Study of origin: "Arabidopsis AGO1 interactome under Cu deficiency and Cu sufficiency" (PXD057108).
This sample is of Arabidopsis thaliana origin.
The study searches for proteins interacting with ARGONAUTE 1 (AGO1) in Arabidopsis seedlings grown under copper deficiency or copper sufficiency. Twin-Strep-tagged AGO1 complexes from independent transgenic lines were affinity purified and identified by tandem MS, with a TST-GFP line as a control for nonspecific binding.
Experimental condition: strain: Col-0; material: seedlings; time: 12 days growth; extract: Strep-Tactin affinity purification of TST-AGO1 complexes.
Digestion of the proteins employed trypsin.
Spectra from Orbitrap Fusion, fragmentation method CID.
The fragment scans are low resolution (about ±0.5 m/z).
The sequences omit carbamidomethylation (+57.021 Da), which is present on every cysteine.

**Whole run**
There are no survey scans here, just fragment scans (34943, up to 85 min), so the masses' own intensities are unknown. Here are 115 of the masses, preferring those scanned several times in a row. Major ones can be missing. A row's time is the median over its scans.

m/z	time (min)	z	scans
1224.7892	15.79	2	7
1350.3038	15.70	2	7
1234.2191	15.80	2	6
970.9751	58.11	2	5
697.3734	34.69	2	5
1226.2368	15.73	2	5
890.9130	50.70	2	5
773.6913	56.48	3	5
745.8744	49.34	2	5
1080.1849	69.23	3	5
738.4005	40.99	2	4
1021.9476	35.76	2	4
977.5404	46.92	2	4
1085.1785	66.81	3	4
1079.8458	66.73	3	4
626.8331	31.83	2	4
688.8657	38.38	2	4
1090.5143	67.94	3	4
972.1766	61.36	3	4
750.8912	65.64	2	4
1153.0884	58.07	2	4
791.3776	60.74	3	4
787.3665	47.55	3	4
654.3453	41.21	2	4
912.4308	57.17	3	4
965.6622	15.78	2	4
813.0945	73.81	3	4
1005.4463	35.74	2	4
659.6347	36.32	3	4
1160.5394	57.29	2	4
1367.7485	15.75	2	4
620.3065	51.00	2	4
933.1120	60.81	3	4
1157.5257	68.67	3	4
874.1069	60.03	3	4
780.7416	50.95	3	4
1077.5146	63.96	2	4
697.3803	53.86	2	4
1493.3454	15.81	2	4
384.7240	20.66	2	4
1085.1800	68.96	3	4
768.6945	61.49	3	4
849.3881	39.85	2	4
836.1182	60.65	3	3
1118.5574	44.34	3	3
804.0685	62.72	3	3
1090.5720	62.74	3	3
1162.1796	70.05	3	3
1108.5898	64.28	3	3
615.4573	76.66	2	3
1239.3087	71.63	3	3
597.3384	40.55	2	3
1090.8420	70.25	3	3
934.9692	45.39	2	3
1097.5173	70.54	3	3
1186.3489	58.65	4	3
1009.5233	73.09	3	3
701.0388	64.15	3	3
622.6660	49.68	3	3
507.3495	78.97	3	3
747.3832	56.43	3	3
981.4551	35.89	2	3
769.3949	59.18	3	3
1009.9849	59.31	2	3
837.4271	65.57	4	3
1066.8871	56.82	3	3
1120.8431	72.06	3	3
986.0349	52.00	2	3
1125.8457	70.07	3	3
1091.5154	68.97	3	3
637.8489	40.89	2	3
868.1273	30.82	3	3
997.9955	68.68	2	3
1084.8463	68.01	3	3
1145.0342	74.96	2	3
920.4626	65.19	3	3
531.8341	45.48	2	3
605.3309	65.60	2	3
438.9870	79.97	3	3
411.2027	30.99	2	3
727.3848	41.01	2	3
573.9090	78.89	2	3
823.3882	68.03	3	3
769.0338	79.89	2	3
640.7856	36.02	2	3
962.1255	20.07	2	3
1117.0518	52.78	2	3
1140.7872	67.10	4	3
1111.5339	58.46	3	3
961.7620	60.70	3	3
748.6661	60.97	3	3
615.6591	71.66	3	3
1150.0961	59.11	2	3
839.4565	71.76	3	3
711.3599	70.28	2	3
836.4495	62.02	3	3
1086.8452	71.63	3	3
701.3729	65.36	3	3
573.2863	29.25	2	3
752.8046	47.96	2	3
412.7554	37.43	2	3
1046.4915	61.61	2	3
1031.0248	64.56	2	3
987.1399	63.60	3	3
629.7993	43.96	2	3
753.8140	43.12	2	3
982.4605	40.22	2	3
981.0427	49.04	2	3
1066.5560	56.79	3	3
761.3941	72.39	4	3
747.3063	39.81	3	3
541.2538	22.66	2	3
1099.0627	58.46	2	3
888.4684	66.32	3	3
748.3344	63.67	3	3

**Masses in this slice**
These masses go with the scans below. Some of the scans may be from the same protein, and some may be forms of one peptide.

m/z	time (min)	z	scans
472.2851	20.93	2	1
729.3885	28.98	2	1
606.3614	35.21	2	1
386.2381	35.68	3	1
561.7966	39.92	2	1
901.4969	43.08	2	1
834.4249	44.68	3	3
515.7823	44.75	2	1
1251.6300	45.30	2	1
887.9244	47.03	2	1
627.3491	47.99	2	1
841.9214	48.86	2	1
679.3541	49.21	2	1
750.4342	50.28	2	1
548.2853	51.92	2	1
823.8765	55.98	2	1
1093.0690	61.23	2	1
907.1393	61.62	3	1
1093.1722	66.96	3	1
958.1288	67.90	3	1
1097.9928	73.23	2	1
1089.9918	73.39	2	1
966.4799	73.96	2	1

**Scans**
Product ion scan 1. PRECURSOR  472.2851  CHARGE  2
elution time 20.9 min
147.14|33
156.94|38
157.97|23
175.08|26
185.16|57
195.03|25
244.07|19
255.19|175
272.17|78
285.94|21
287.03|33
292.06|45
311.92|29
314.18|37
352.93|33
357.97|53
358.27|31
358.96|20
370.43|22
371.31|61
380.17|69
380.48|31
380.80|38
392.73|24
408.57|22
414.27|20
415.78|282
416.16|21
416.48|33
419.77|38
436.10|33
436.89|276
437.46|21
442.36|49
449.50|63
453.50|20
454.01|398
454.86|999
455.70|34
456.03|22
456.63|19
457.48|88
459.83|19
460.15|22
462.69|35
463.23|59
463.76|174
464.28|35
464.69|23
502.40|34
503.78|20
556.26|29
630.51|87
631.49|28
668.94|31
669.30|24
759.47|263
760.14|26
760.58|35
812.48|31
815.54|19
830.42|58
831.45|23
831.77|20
Annotation: 147.14: y1; 502.40: y4; 630.51: y5; 759.47: y6; 830.42: y7; 415.78: y7^2; 185.16: b2; 314.18: b3; 442.36: b4; 556.26: b5; 669.30: b6; 812.48: y7-18; 631.49: y5 M+1; 831.45: y7 M+1
Assignment: IAEQNLKK 99%
Protein: Alanine--tRNA ligase (ALATS, P36428)

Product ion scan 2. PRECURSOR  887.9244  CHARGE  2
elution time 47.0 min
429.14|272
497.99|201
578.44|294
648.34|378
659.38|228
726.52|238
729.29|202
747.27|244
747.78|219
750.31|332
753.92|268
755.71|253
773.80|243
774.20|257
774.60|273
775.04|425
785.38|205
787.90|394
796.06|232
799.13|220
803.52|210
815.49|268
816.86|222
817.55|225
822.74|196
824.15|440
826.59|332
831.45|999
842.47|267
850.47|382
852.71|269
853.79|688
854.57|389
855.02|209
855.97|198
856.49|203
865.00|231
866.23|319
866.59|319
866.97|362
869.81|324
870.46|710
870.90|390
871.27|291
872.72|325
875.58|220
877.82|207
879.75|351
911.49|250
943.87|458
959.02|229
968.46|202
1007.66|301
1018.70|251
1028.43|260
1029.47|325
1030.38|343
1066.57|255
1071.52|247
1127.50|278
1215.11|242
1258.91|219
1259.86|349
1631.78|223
Annotation: 578.44: y5; 1028.43: y9; 1127.50: y10; 824.15: y15^2; 648.34: b6; 747.27: b7; 729.29: b7-18; 879.75: precursor-17^2
Assignment: KGMSIMVFSTDESTNK 90%
Protein: Alanine--tRNA ligase (ALATS, P36428)

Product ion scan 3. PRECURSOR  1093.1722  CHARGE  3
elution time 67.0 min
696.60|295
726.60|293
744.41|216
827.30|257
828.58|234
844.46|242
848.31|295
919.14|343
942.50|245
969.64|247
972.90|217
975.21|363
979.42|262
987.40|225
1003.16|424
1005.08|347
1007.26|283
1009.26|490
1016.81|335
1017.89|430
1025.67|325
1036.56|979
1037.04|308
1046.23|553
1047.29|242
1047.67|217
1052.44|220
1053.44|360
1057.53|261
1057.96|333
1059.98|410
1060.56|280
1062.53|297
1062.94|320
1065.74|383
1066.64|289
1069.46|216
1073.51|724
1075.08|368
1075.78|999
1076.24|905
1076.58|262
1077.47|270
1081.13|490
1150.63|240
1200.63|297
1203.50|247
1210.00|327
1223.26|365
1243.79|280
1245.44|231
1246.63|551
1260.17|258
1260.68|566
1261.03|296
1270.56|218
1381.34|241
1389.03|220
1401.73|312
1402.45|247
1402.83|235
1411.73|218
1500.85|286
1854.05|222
Annotation: 1203.50: y10; 1065.74: b20^2; 1389.03: b26^2; 827.30: a8 or y6-18; 1260.17: b24^2 or y22^2
Assignment: DGPNMSRPMPTAVYNEGQQGVDSSRTYYR selected as M+1 40%
Protein: hypothetical protein (AT9943_LOCUS19749, A0A7G2FG86), if the peptide is right

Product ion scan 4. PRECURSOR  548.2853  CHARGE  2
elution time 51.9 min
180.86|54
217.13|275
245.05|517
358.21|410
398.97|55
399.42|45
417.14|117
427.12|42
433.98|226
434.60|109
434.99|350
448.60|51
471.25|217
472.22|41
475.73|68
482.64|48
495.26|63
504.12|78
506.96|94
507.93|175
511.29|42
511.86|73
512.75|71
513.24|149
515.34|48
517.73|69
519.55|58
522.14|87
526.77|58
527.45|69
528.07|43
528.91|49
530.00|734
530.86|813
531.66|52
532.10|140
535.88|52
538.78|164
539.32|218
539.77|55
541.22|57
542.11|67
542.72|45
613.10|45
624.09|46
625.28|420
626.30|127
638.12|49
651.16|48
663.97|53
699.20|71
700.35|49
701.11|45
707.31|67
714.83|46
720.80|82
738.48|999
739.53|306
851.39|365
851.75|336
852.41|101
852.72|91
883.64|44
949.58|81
Annotation: 625.28: y5; 738.48: y6; 851.39: y7; 245.05: b2; 358.21: b3; 471.25: b4; 949.58: b8; 217.13: a2; 539.32: precursor-18^2; 472.22: b4 M+1; 626.30: y5 M+1; 739.53: y6 M+1
Assignment: DEIIDSYIK 45%
Protein: Multiple organellar RNA editing factor 8, chloroplastic/mitochondrial (MORF8, Q9LKA5), if the peptide is right

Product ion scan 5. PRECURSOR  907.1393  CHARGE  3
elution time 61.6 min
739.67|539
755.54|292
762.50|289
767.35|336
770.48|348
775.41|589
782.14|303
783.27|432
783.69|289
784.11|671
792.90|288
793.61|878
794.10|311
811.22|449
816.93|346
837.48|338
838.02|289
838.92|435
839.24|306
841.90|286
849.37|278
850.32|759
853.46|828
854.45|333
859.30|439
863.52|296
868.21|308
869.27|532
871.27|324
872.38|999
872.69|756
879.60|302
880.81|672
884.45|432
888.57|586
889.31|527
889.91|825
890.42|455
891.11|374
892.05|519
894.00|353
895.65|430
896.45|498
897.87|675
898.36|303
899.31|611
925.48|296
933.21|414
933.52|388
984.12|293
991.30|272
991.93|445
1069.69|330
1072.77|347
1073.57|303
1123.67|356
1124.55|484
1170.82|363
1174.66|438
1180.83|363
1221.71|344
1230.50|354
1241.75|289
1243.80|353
Annotation: 853.46: y8; 1069.69: y10; 1170.82: y11; 1241.75: y12; 770.48: y15^2; 933.52: b18^2; 1123.67: b22^2; 854.45: y8 M+1
Assignment: GVRDIYDTDGSNAIATSEPLAVLVNK selected as M+1 30%
Protein: Carboxyl-terminal-processing peptidase 2, chloroplastic (CTPA2, O23614), if the peptide is right

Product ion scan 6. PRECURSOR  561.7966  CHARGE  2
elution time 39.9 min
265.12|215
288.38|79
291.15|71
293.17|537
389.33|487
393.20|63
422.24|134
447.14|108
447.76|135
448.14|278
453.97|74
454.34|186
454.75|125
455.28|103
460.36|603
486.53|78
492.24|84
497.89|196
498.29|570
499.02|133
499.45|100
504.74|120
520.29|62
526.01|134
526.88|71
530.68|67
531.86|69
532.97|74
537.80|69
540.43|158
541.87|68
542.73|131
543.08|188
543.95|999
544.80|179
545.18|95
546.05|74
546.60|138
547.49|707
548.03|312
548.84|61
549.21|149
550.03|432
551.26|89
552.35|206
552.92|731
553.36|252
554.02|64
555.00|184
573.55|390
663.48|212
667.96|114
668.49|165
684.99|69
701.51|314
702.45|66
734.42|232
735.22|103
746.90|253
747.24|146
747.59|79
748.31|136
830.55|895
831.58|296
Annotation: 288.38: y2; 389.33: y3; 460.36: y4; 573.55: y5; 701.51: y6; 830.55: y7; 293.17: b2; 422.24: b3; 663.48: b5; 734.42: b6; 265.12: a2; 552.92: precursor-18^2; 702.45: y6 M+1; 735.22: b6 M+1; 831.58: y7 M+1
Assignment: YEEQLATLR 99%
Protein: hypothetical protein (AT9943_LOCUS19749, A0A7G2FG86)

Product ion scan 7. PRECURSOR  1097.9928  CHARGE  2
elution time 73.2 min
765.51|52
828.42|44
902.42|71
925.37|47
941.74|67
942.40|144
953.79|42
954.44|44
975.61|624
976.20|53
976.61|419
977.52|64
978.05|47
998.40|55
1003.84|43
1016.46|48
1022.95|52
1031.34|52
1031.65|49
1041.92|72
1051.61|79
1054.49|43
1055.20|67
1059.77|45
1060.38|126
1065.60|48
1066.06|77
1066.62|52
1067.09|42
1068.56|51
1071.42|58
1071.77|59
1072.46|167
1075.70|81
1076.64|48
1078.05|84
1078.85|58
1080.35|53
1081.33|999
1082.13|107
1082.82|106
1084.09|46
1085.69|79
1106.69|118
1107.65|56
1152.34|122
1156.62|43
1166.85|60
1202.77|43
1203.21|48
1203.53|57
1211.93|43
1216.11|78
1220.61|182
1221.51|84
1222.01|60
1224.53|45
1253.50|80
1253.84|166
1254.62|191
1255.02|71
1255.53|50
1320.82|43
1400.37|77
Annotation: 765.51: y6; 975.61: y8; 1106.69: y9; 1253.84: y10; 942.40: b8; 1220.61: b10; 925.37: b8-17; 1071.42: b9-18; 1072.46: b9-17; 1203.53: b10-17; 1107.65: y9 M+1; 1221.51: b10 M+1
Assignment: M[Oxidation]SNYDTDVFMPIFDDIQK 60%
Protein: Alanine--tRNA ligase (ALATS, P36428), if the peptide is right

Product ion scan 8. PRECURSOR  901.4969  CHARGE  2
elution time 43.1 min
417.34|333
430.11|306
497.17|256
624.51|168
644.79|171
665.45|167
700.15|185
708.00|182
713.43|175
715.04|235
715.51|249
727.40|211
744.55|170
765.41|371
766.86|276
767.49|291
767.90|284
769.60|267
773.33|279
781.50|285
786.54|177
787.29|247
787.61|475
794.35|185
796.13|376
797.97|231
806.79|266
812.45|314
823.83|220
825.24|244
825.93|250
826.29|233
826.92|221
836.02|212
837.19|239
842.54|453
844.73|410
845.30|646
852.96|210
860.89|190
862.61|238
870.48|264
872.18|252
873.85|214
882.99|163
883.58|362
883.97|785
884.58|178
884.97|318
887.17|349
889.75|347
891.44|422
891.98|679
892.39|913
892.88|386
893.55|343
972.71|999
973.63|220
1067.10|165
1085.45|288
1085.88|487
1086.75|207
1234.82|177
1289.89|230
Annotation: 417.34: y3; 844.73: y7; 972.71: y9; 1085.88: y10; 708.00: y13^2; 787.29: y15^2; 883.58: b10-18 or y8-18; 892.39: precursor-18^2; 973.63: y9 M+1; 1086.75: y10 M+1
Assignment: GTASASEILAGALKDNKR 90%
Protein: Carboxyl-terminal-processing peptidase 2, chloroplastic (CTPA2, O23614)

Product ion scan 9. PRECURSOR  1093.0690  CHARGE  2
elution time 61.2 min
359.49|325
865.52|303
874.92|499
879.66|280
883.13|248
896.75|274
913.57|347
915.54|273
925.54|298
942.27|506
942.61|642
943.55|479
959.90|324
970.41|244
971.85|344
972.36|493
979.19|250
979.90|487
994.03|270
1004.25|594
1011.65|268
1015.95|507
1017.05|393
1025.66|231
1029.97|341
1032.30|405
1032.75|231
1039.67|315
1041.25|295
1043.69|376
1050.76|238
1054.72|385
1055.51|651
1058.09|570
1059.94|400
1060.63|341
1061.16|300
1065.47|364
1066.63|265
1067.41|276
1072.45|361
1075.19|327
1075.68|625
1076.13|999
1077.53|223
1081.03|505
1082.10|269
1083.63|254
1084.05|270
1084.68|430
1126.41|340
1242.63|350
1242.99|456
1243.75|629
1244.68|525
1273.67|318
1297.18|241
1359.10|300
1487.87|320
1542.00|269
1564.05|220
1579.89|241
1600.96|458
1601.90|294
Annotation: 359.49: y3; 1243.75: y11; 1487.87: y13; 1600.96: y14; 915.54: y16^2; 972.36: y17^2; 942.61: b8; 925.54: b8-17; 1084.05: precursor-18^2; 943.55: b8 M+1; 1244.68: y11 M+1; 1601.90: y14 M+1
Assignment: NKLNDLEDALQ[Deamidated]QAKEDLAR 50%; else NKLNDLEDALQQ[Deamidated]AKEDLAR 35%
These differ only in where the modification sits.
Protein: Keratin, type II cytoskeletal 1 (KRT1, P04264, Homo sapiens) (or a close relative), a common contaminant

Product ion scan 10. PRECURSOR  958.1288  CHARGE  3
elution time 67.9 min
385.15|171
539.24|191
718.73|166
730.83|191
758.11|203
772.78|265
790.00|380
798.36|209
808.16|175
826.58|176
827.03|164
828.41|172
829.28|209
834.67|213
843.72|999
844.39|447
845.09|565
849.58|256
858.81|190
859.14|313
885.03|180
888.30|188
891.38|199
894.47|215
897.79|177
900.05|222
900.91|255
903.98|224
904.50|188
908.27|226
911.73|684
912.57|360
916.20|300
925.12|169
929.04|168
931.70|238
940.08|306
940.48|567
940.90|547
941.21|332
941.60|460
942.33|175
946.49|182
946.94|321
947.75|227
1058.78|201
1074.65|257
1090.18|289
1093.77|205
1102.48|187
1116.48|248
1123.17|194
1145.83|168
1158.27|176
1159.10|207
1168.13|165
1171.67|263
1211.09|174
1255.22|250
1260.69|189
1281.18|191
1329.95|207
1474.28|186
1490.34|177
Annotation: -
Assignment: no reliable match

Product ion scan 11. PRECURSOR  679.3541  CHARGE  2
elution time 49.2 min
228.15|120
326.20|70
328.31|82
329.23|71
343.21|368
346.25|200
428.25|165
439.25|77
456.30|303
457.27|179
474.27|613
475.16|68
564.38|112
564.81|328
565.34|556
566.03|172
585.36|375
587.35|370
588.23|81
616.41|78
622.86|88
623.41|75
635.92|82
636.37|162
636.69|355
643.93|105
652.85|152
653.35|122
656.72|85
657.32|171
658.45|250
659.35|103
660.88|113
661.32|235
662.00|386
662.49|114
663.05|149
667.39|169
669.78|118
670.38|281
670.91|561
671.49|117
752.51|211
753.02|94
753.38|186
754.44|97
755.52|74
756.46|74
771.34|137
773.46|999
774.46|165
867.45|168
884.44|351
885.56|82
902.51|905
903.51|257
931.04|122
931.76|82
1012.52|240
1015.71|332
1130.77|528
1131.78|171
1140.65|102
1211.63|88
Annotation: 346.25: y3; 474.27: y4; 587.35: y5; 658.45: y6; 773.46: y7; 902.51: y8; 1015.71: y9; 1130.77: y10; 622.86: y11^2; 228.15: b2; 343.21: b3; 456.30: b4; 585.36: b5; 771.34: b7; 884.44: b8; 1012.52: b9; 1140.65: b10; 1211.63: b11; 328.31: y3-18; 756.46: y7-17; 326.20: b3-17; 439.25: b4-17; 867.45: b8-17; 428.25: a4; 670.38: precursor-18^2; 475.16: y4 M+1; 588.23: y5 M+1; 659.35: y6 M+1; 774.46: y7 M+1; 885.56: b8 M+1; 903.51: y8 M+1; 1131.78: y10 M+1
Assignment: LNDLEDALQQAK 99%
Protein: Keratin, type II cytoskeletal 1 (KRT1, P04264, Homo sapiens) (or a close relative), a common contaminant

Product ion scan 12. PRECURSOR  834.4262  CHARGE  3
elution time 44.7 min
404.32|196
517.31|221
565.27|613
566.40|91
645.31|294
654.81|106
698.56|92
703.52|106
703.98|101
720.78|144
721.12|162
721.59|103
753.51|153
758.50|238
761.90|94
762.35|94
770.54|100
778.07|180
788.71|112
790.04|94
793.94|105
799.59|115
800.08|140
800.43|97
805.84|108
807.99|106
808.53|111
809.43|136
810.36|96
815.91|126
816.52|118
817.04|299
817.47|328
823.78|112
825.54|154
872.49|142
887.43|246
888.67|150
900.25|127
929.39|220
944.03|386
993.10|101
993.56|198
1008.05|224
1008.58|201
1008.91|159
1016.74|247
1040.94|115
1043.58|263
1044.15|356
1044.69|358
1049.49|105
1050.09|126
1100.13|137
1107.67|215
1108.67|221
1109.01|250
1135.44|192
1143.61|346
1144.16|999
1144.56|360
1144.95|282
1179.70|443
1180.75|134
Annotation: 404.32: y4; 517.31: y5; 645.31: y6; 758.50: y7; 887.43: y8; 1016.74: y9; 1179.70: y10; 654.81: y11^2; 761.90: y13^2; 900.25: y15^2; 1008.05: y17^2; 1043.58: y18^2; 1143.61: y20^2; 703.52: b7; 816.52: b8; 1107.67: b10; 807.99: b14^2; 872.49: b15^2; 993.10: b17^2; 1049.49: b18^2; 1100.13: b19^2; 1180.75: y10 M+1
Assignment: SKAEAESLYQSKYEELQITAGR 99%
Protein: Keratin, type II cytoskeletal 1 (KRT1, P04264, Homo sapiens) (or a close relative), a common contaminant

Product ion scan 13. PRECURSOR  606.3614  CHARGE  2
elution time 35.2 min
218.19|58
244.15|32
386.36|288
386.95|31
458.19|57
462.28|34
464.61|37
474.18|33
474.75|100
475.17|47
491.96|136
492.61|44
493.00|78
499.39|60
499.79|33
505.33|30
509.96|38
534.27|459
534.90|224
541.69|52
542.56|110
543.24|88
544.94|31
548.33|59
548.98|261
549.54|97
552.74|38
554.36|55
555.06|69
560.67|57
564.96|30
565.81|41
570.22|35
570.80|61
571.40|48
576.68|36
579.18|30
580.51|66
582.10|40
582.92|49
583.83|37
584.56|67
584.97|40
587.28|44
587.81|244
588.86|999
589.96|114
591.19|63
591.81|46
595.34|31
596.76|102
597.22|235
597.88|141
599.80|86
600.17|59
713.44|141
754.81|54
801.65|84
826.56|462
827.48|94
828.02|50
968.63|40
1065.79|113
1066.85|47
Annotation: 218.19: y2; 386.36: y4; 499.39: y5; 968.63: y10; 244.15: b2; 458.19: b4; 713.44: b7; 826.56: b8; 1065.79: b11; 597.22: precursor-18^2; 827.48: b8 M+1; 1066.85: b11 M+1
Assignment: SRVDAAIIPAAK 99%
Protein: Alanine--tRNA ligase (ALATS, P36428)

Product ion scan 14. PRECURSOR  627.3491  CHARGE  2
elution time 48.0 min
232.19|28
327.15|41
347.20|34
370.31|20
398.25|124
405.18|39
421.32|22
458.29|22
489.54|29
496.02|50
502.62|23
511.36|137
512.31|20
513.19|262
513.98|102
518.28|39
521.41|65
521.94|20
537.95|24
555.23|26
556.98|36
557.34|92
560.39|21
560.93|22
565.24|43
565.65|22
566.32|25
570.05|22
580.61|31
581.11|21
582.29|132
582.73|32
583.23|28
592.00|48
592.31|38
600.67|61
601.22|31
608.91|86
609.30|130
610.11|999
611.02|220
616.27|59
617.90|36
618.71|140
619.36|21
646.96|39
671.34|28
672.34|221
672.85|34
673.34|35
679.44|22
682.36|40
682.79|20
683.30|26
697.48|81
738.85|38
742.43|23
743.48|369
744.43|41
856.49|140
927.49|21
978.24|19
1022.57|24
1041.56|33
Annotation: 232.19: y2; 347.20: y3; 557.34: y5; 672.34: y6; 743.48: y7; 856.49: y8; 927.49: y9; 1041.56: y10; 327.15: b3; 398.25: b4; 511.36: b5; 582.29: b6; 697.48: b7; 1022.57: b10; 679.44: b7-18; 370.31: a4; 618.71: precursor-18^2; 512.31: b5 M+1; 744.43: y7 M+1
Assignment: VINALAN[Deamidated]PIDGR 98%
Protein: ATP synthase subunit alpha, chloroplastic (atpA, P56757)

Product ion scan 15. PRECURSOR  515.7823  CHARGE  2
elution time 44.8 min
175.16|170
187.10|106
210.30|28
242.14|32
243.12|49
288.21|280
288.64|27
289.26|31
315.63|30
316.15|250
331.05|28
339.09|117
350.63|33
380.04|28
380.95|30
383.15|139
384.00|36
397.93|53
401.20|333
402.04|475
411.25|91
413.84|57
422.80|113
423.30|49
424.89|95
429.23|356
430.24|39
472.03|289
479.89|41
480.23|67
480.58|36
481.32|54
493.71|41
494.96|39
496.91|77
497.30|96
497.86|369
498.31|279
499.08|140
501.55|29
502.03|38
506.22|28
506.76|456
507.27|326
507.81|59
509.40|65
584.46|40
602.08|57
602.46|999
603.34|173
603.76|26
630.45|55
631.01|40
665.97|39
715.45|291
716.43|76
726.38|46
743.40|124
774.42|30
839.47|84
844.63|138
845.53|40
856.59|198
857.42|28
Annotation: 175.16: y1; 288.21: y2; 401.20: y3; 602.46: y5; 715.45: y6; 844.63: y7; 422.80: y7^2; 187.10: b2; 316.15: b3; 429.23: b4; 630.45: b6; 743.40: b7; 856.59: b8; 584.46: y5-18; 411.25: b4-18; 726.38: b7-17; 839.47: b8-17; 498.31: y4-17 or b5-18; 506.76: precursor-18^2; 430.24: b4 M+1; 603.34: y5 M+1; 716.43: y6 M+1; 845.53: y7 M+1; 857.42: b8 M+1
Assignment: ADEISNIIR 99%
Protein: ATP synthase subunit alpha, chloroplastic (atpA, P56757)

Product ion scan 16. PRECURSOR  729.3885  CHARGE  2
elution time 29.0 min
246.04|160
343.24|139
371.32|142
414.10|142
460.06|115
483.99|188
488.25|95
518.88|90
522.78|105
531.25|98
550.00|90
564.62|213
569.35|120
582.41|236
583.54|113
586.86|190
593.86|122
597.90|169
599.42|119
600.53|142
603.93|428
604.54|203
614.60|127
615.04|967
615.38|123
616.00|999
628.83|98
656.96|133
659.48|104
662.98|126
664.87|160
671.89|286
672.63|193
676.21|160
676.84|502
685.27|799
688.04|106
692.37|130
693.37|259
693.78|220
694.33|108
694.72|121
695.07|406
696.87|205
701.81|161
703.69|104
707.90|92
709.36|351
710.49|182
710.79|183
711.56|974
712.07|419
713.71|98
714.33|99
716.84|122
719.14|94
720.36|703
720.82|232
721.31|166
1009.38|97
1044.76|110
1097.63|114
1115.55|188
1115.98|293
Annotation: 246.04: y2; 343.24: y3; 414.10: y4; 599.42: y6; 614.60: y11^2; 664.87: y12^2; 1115.55: b10; 488.25: a4; 720.36: precursor-18^2
Assignment: ETERETLGQAPVK 99%
Protein: Post-GPI attachment to proteins factor 3 (At1g16560, Q9FX73)

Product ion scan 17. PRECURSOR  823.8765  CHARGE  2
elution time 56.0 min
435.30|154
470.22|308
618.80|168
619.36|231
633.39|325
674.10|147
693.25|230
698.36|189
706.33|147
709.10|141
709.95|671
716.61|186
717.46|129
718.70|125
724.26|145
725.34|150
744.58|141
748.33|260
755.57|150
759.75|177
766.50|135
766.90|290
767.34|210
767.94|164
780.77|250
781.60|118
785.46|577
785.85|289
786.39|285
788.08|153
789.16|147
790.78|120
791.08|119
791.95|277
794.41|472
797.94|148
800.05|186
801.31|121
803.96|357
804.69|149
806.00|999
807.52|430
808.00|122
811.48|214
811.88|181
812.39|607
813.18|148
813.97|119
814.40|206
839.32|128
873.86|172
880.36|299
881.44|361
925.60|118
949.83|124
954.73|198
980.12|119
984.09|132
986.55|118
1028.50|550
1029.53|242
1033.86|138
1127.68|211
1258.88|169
Relative to scan 2, this peptide measures about 128.10 Da lighter. Recurring here: scan 2's y9 and y10. Shifted by that mass: that scan's b7 to 619.36 (b6 here).
Annotation: 693.25: y6; 794.41: y7; 881.44: y8; 1028.50: y9; 1127.68: y10; 619.36: b6; 766.50: b7; 748.33: b7-18; 1029.53: y9 M+1
Assignment: GMSIMVFSTDESTNK 90%
Protein: Alanine--tRNA ligase (ALATS, P36428)

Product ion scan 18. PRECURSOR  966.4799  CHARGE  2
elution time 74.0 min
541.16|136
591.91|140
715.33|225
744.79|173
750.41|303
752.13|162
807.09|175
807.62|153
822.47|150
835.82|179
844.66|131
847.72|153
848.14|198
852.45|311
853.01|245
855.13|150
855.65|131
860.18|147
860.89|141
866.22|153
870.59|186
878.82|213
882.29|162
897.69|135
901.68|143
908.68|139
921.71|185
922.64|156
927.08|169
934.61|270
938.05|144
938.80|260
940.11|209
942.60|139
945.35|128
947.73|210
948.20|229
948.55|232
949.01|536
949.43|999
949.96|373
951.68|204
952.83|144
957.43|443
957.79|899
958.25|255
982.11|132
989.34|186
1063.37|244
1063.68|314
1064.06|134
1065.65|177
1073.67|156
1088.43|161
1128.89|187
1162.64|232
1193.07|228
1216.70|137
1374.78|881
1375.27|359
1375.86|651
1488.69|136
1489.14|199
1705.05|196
Annotation: 750.41: y6; 1063.68: y9; 1162.64: y10; 1374.78: y12; 1488.69: y13; 1705.05: y15; 853.01: y15^2; 541.16: b5-17; 1065.65: b10-18; 957.79: precursor-18^2
Assignment: QVSENPDVVDVMLDLMK 90%
Protein: Cytochrome P450 71B7 (CYP71B7, Q96514)

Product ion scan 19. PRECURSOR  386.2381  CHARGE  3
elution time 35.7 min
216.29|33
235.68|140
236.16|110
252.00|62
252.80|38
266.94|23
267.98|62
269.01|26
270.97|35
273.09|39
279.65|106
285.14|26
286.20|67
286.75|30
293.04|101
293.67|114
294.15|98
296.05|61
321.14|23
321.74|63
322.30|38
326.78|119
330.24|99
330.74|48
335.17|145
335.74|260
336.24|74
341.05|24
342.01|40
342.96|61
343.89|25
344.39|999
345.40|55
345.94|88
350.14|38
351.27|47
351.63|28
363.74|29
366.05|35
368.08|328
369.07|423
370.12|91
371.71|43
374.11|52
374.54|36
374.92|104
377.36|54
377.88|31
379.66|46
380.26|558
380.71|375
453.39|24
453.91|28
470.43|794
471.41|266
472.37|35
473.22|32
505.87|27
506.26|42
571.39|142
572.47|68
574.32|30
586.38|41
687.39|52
Annotation: 586.38: y5; 293.67: y5^2; 687.39: y6; 344.39: y6^2; 470.43: b4; 571.39: b5; 335.17: y6-18^2; 380.26: precursor-18^3; 471.41: b4 M+1; 572.47: b5 M+1
Assignment: QLIDTIPKTK 80%
Protein: RNA-binding motif protein 25 (RBM25, Q8VY15), if the peptide is right

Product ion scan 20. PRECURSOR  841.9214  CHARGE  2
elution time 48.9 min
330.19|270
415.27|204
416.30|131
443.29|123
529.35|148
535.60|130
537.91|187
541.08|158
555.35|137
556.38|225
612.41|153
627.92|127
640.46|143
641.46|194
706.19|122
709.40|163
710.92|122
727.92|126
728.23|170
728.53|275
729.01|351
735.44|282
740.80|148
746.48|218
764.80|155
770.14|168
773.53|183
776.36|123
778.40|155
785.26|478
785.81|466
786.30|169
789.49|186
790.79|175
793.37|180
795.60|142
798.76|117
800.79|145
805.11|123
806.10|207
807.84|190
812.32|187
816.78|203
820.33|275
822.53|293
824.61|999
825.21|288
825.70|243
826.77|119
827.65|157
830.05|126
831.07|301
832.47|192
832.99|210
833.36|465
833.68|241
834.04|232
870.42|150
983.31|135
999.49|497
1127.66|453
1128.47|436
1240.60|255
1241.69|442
Annotation: 612.41: y5; 870.42: y7; 999.49: y8; 1127.66: y9; 1240.60: y10; 785.26: y13^2; 330.19: b3; 443.29: b4; 556.38: b5; 795.60: b7-18; 415.27: a4; 833.36: precursor-18^2
Assignment: ITDIIKEEEASFCK 99%
Protein: Alanine--tRNA ligase (ALATS, P36428)

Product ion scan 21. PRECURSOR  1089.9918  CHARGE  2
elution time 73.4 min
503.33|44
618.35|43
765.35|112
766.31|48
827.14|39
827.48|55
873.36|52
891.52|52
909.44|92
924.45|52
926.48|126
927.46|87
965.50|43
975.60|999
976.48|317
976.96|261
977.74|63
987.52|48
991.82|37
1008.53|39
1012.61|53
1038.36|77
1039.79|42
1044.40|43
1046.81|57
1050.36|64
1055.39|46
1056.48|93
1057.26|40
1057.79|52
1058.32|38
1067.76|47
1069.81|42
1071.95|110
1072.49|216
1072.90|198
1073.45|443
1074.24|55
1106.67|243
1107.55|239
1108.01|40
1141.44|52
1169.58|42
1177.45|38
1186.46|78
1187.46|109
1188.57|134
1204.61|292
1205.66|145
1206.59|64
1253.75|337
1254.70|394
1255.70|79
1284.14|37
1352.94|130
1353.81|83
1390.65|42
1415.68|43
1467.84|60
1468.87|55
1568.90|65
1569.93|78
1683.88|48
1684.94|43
Annotation: 503.33: y4; 618.35: y5; 765.35: y6; 975.60: y8; 1106.67: y9; 1253.75: y10; 1352.94: y11; 1467.84: y12; 1568.90: y13; 1683.88: y14; 827.48: b7; 926.48: b8; 1073.45: b9; 1204.61: b10; 909.44: b8-17; 1056.48: b9-17; 1186.46: b10-18; 1187.46: b10-17; 766.31: y6 M+1; 927.46: b8 M+1; 976.48: y8 M+1; 1205.66: b10 M+1; 1353.81: y11 M+1; 1468.87: y12 M+1; 1569.93: y13 M+1; 1684.94: y14 M+1
Assignment: MSNYDTDVFMPIFDDIQK 99%
Protein: Alanine--tRNA ligase (ALATS, P36428)

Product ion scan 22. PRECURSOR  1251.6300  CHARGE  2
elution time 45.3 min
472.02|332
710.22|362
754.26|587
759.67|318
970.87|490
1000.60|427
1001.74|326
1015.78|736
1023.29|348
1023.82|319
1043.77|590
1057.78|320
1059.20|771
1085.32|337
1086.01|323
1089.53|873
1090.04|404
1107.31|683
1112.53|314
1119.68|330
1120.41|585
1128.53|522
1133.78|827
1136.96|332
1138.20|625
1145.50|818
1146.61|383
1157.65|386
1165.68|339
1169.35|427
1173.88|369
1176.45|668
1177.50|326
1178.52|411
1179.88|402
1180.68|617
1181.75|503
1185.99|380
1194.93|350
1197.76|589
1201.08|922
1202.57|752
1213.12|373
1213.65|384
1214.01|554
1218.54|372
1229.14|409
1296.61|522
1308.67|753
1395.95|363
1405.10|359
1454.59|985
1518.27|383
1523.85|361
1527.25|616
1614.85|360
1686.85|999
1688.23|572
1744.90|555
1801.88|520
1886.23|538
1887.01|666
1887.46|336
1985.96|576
Annotation: 1180.68: y10; 1308.67: y11; 1523.85: y13; 1686.85: y14; 1887.01: y16; 1614.85: b14; 1985.96: b17; 1089.53: b10-18; 1181.75: y10 M+1
Assignment: SKAEAESLYQSKYEELQ[Deamidated]ITAGR 40%
Protein: Keratin, type II cytoskeletal 1 (KRT1, P04264, Homo sapiens) (or a close relative), a common contaminant, if the peptide is right

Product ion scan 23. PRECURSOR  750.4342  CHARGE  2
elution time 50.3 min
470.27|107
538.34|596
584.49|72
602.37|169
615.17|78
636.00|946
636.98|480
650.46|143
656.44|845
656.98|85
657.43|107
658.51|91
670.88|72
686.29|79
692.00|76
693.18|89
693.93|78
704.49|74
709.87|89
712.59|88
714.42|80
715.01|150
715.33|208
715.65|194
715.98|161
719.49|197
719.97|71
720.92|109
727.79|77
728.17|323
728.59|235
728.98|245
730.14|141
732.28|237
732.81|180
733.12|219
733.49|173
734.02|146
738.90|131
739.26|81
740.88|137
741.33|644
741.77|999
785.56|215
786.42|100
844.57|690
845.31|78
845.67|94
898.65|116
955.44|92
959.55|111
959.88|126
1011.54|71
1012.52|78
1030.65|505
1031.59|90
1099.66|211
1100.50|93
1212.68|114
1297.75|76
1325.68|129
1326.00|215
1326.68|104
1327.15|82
Against scan 15, the neutral mass is about 469.30 Da heavier. The peaks in common include that scan's y5, y6 and y7. Shifted by that mass: that scan's b2 to 656.44 (b6 here), b3 to 785.56 (b7 here), b4 to 898.65 (b8 here), b6 to 1099.66 (b10 here), b7 to 1212.68 (b11 here).
Annotation: 602.37: y5; 715.33: y6; 844.57: y7; 959.55: y8; 1030.65: y9; 650.46: y11^2; 470.27: b4; 656.44: b6; 785.56: b7; 898.65: b8; 1099.66: b10; 1212.68: b11; 1326.00: b12; 584.49: y5-18; 1012.52: y9-18; 692.00: y12-18^2; 1297.75: a12; 741.77: precursor-18^2; 786.42: b7 M+1; 1031.59: y9 M+1; 1100.50: b10 M+1
Assignment: VTIRADEISNIIR 99%
Protein: ATP synthase subunit alpha, chloroplastic (atpA, P56757)

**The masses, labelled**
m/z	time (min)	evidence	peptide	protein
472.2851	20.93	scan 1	IAEQNLKK	ALATS
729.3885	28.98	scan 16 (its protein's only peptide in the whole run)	ETERETLGQAPVK	Post-GPI attachment to proteins factor 3 (Q9FX73) (rests on one peptide)
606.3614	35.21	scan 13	SRVDAAIIPAAK	ALATS
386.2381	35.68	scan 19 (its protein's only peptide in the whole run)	QLIDTIPKTK (uncertain)	RBM25, if the peptide is right (rests on one peptide)
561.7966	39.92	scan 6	YEEQLATLR	hypothetical protein (A0A7G2FG86)
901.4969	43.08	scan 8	GTASASEILAGALKDNKR	CTPA2
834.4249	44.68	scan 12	SKAEAESLYQSKYEELQITAGR	KRT1 of Homo sapiens (or a close relative), a contaminant
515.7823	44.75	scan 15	ADEISNIIR	atpA
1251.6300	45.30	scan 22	SKAEAESLYQSKYEELQ[Deamidated]ITAGR (only a guess)	KRT1 of Homo sapiens (or a close relative), a contaminant, if the peptide is right
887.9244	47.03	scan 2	KGMSIMVFSTDESTNK	ALATS
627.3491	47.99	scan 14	VINALAN[Deamidated]PIDGR	atpA
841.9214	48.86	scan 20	ITDIIKEEEASFCK	ALATS
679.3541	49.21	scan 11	LNDLEDALQQAK	KRT1 of Homo sapiens (or a close relative), a contaminant
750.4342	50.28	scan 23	VTIRADEISNIIR	atpA
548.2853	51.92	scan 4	DEIIDSYIK (only a guess)	MORF8, if the peptide is right
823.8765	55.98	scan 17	GMSIMVFSTDESTNK	ALATS
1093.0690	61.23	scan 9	NKLNDLEDALQ[Deamidated]QAKEDLAR (site uncertain)	KRT1 of Homo sapiens (or a close relative), a contaminant
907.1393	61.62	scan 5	GVRDIYDTDGSNAIATSEPLAVLVNK selected as M+1 (only a guess)	CTPA2, if the peptide is right
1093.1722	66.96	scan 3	DGPNMSRPMPTAVYNEGQQGVDSSRTYYR selected as M+1 (only a guess)	hypothetical protein (A0A7G2FG86), if the peptide is right
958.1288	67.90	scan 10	unknown	-
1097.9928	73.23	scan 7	M[Oxidation]SNYDTDVFMPIFDDIQK (uncertain)	ALATS, if the peptide is right
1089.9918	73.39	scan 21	MSNYDTDVFMPIFDDIQK	ALATS
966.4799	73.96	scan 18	QVSENPDVVDVMLDLMK	CYP71B7

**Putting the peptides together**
- Scans 1, 2, 13, 17, 20 and 21: 6 peptides of Alanine--tRNA ligase (ALATS, P36428). These scans cover residues 308-325, 424-437, 836-847, 869-876 and 920-935 of its 1003 residues. Scan 7 may belong here too.
- Scans 9, 11 and 12: 3 peptides of Keratin, type II cytoskeletal 1 (KRT1, P04264, Homo sapiens), a common contaminant. These scans cover residues 365-386 and 442-460 of its 644 residues. Scan 22 may belong here too.
- Scans 14, 15 and 23: 3 peptides of ATP synthase subunit alpha, chloroplastic (atpA, P56757). These scans cover residues 2-14 and 108-119 of its 507 residues.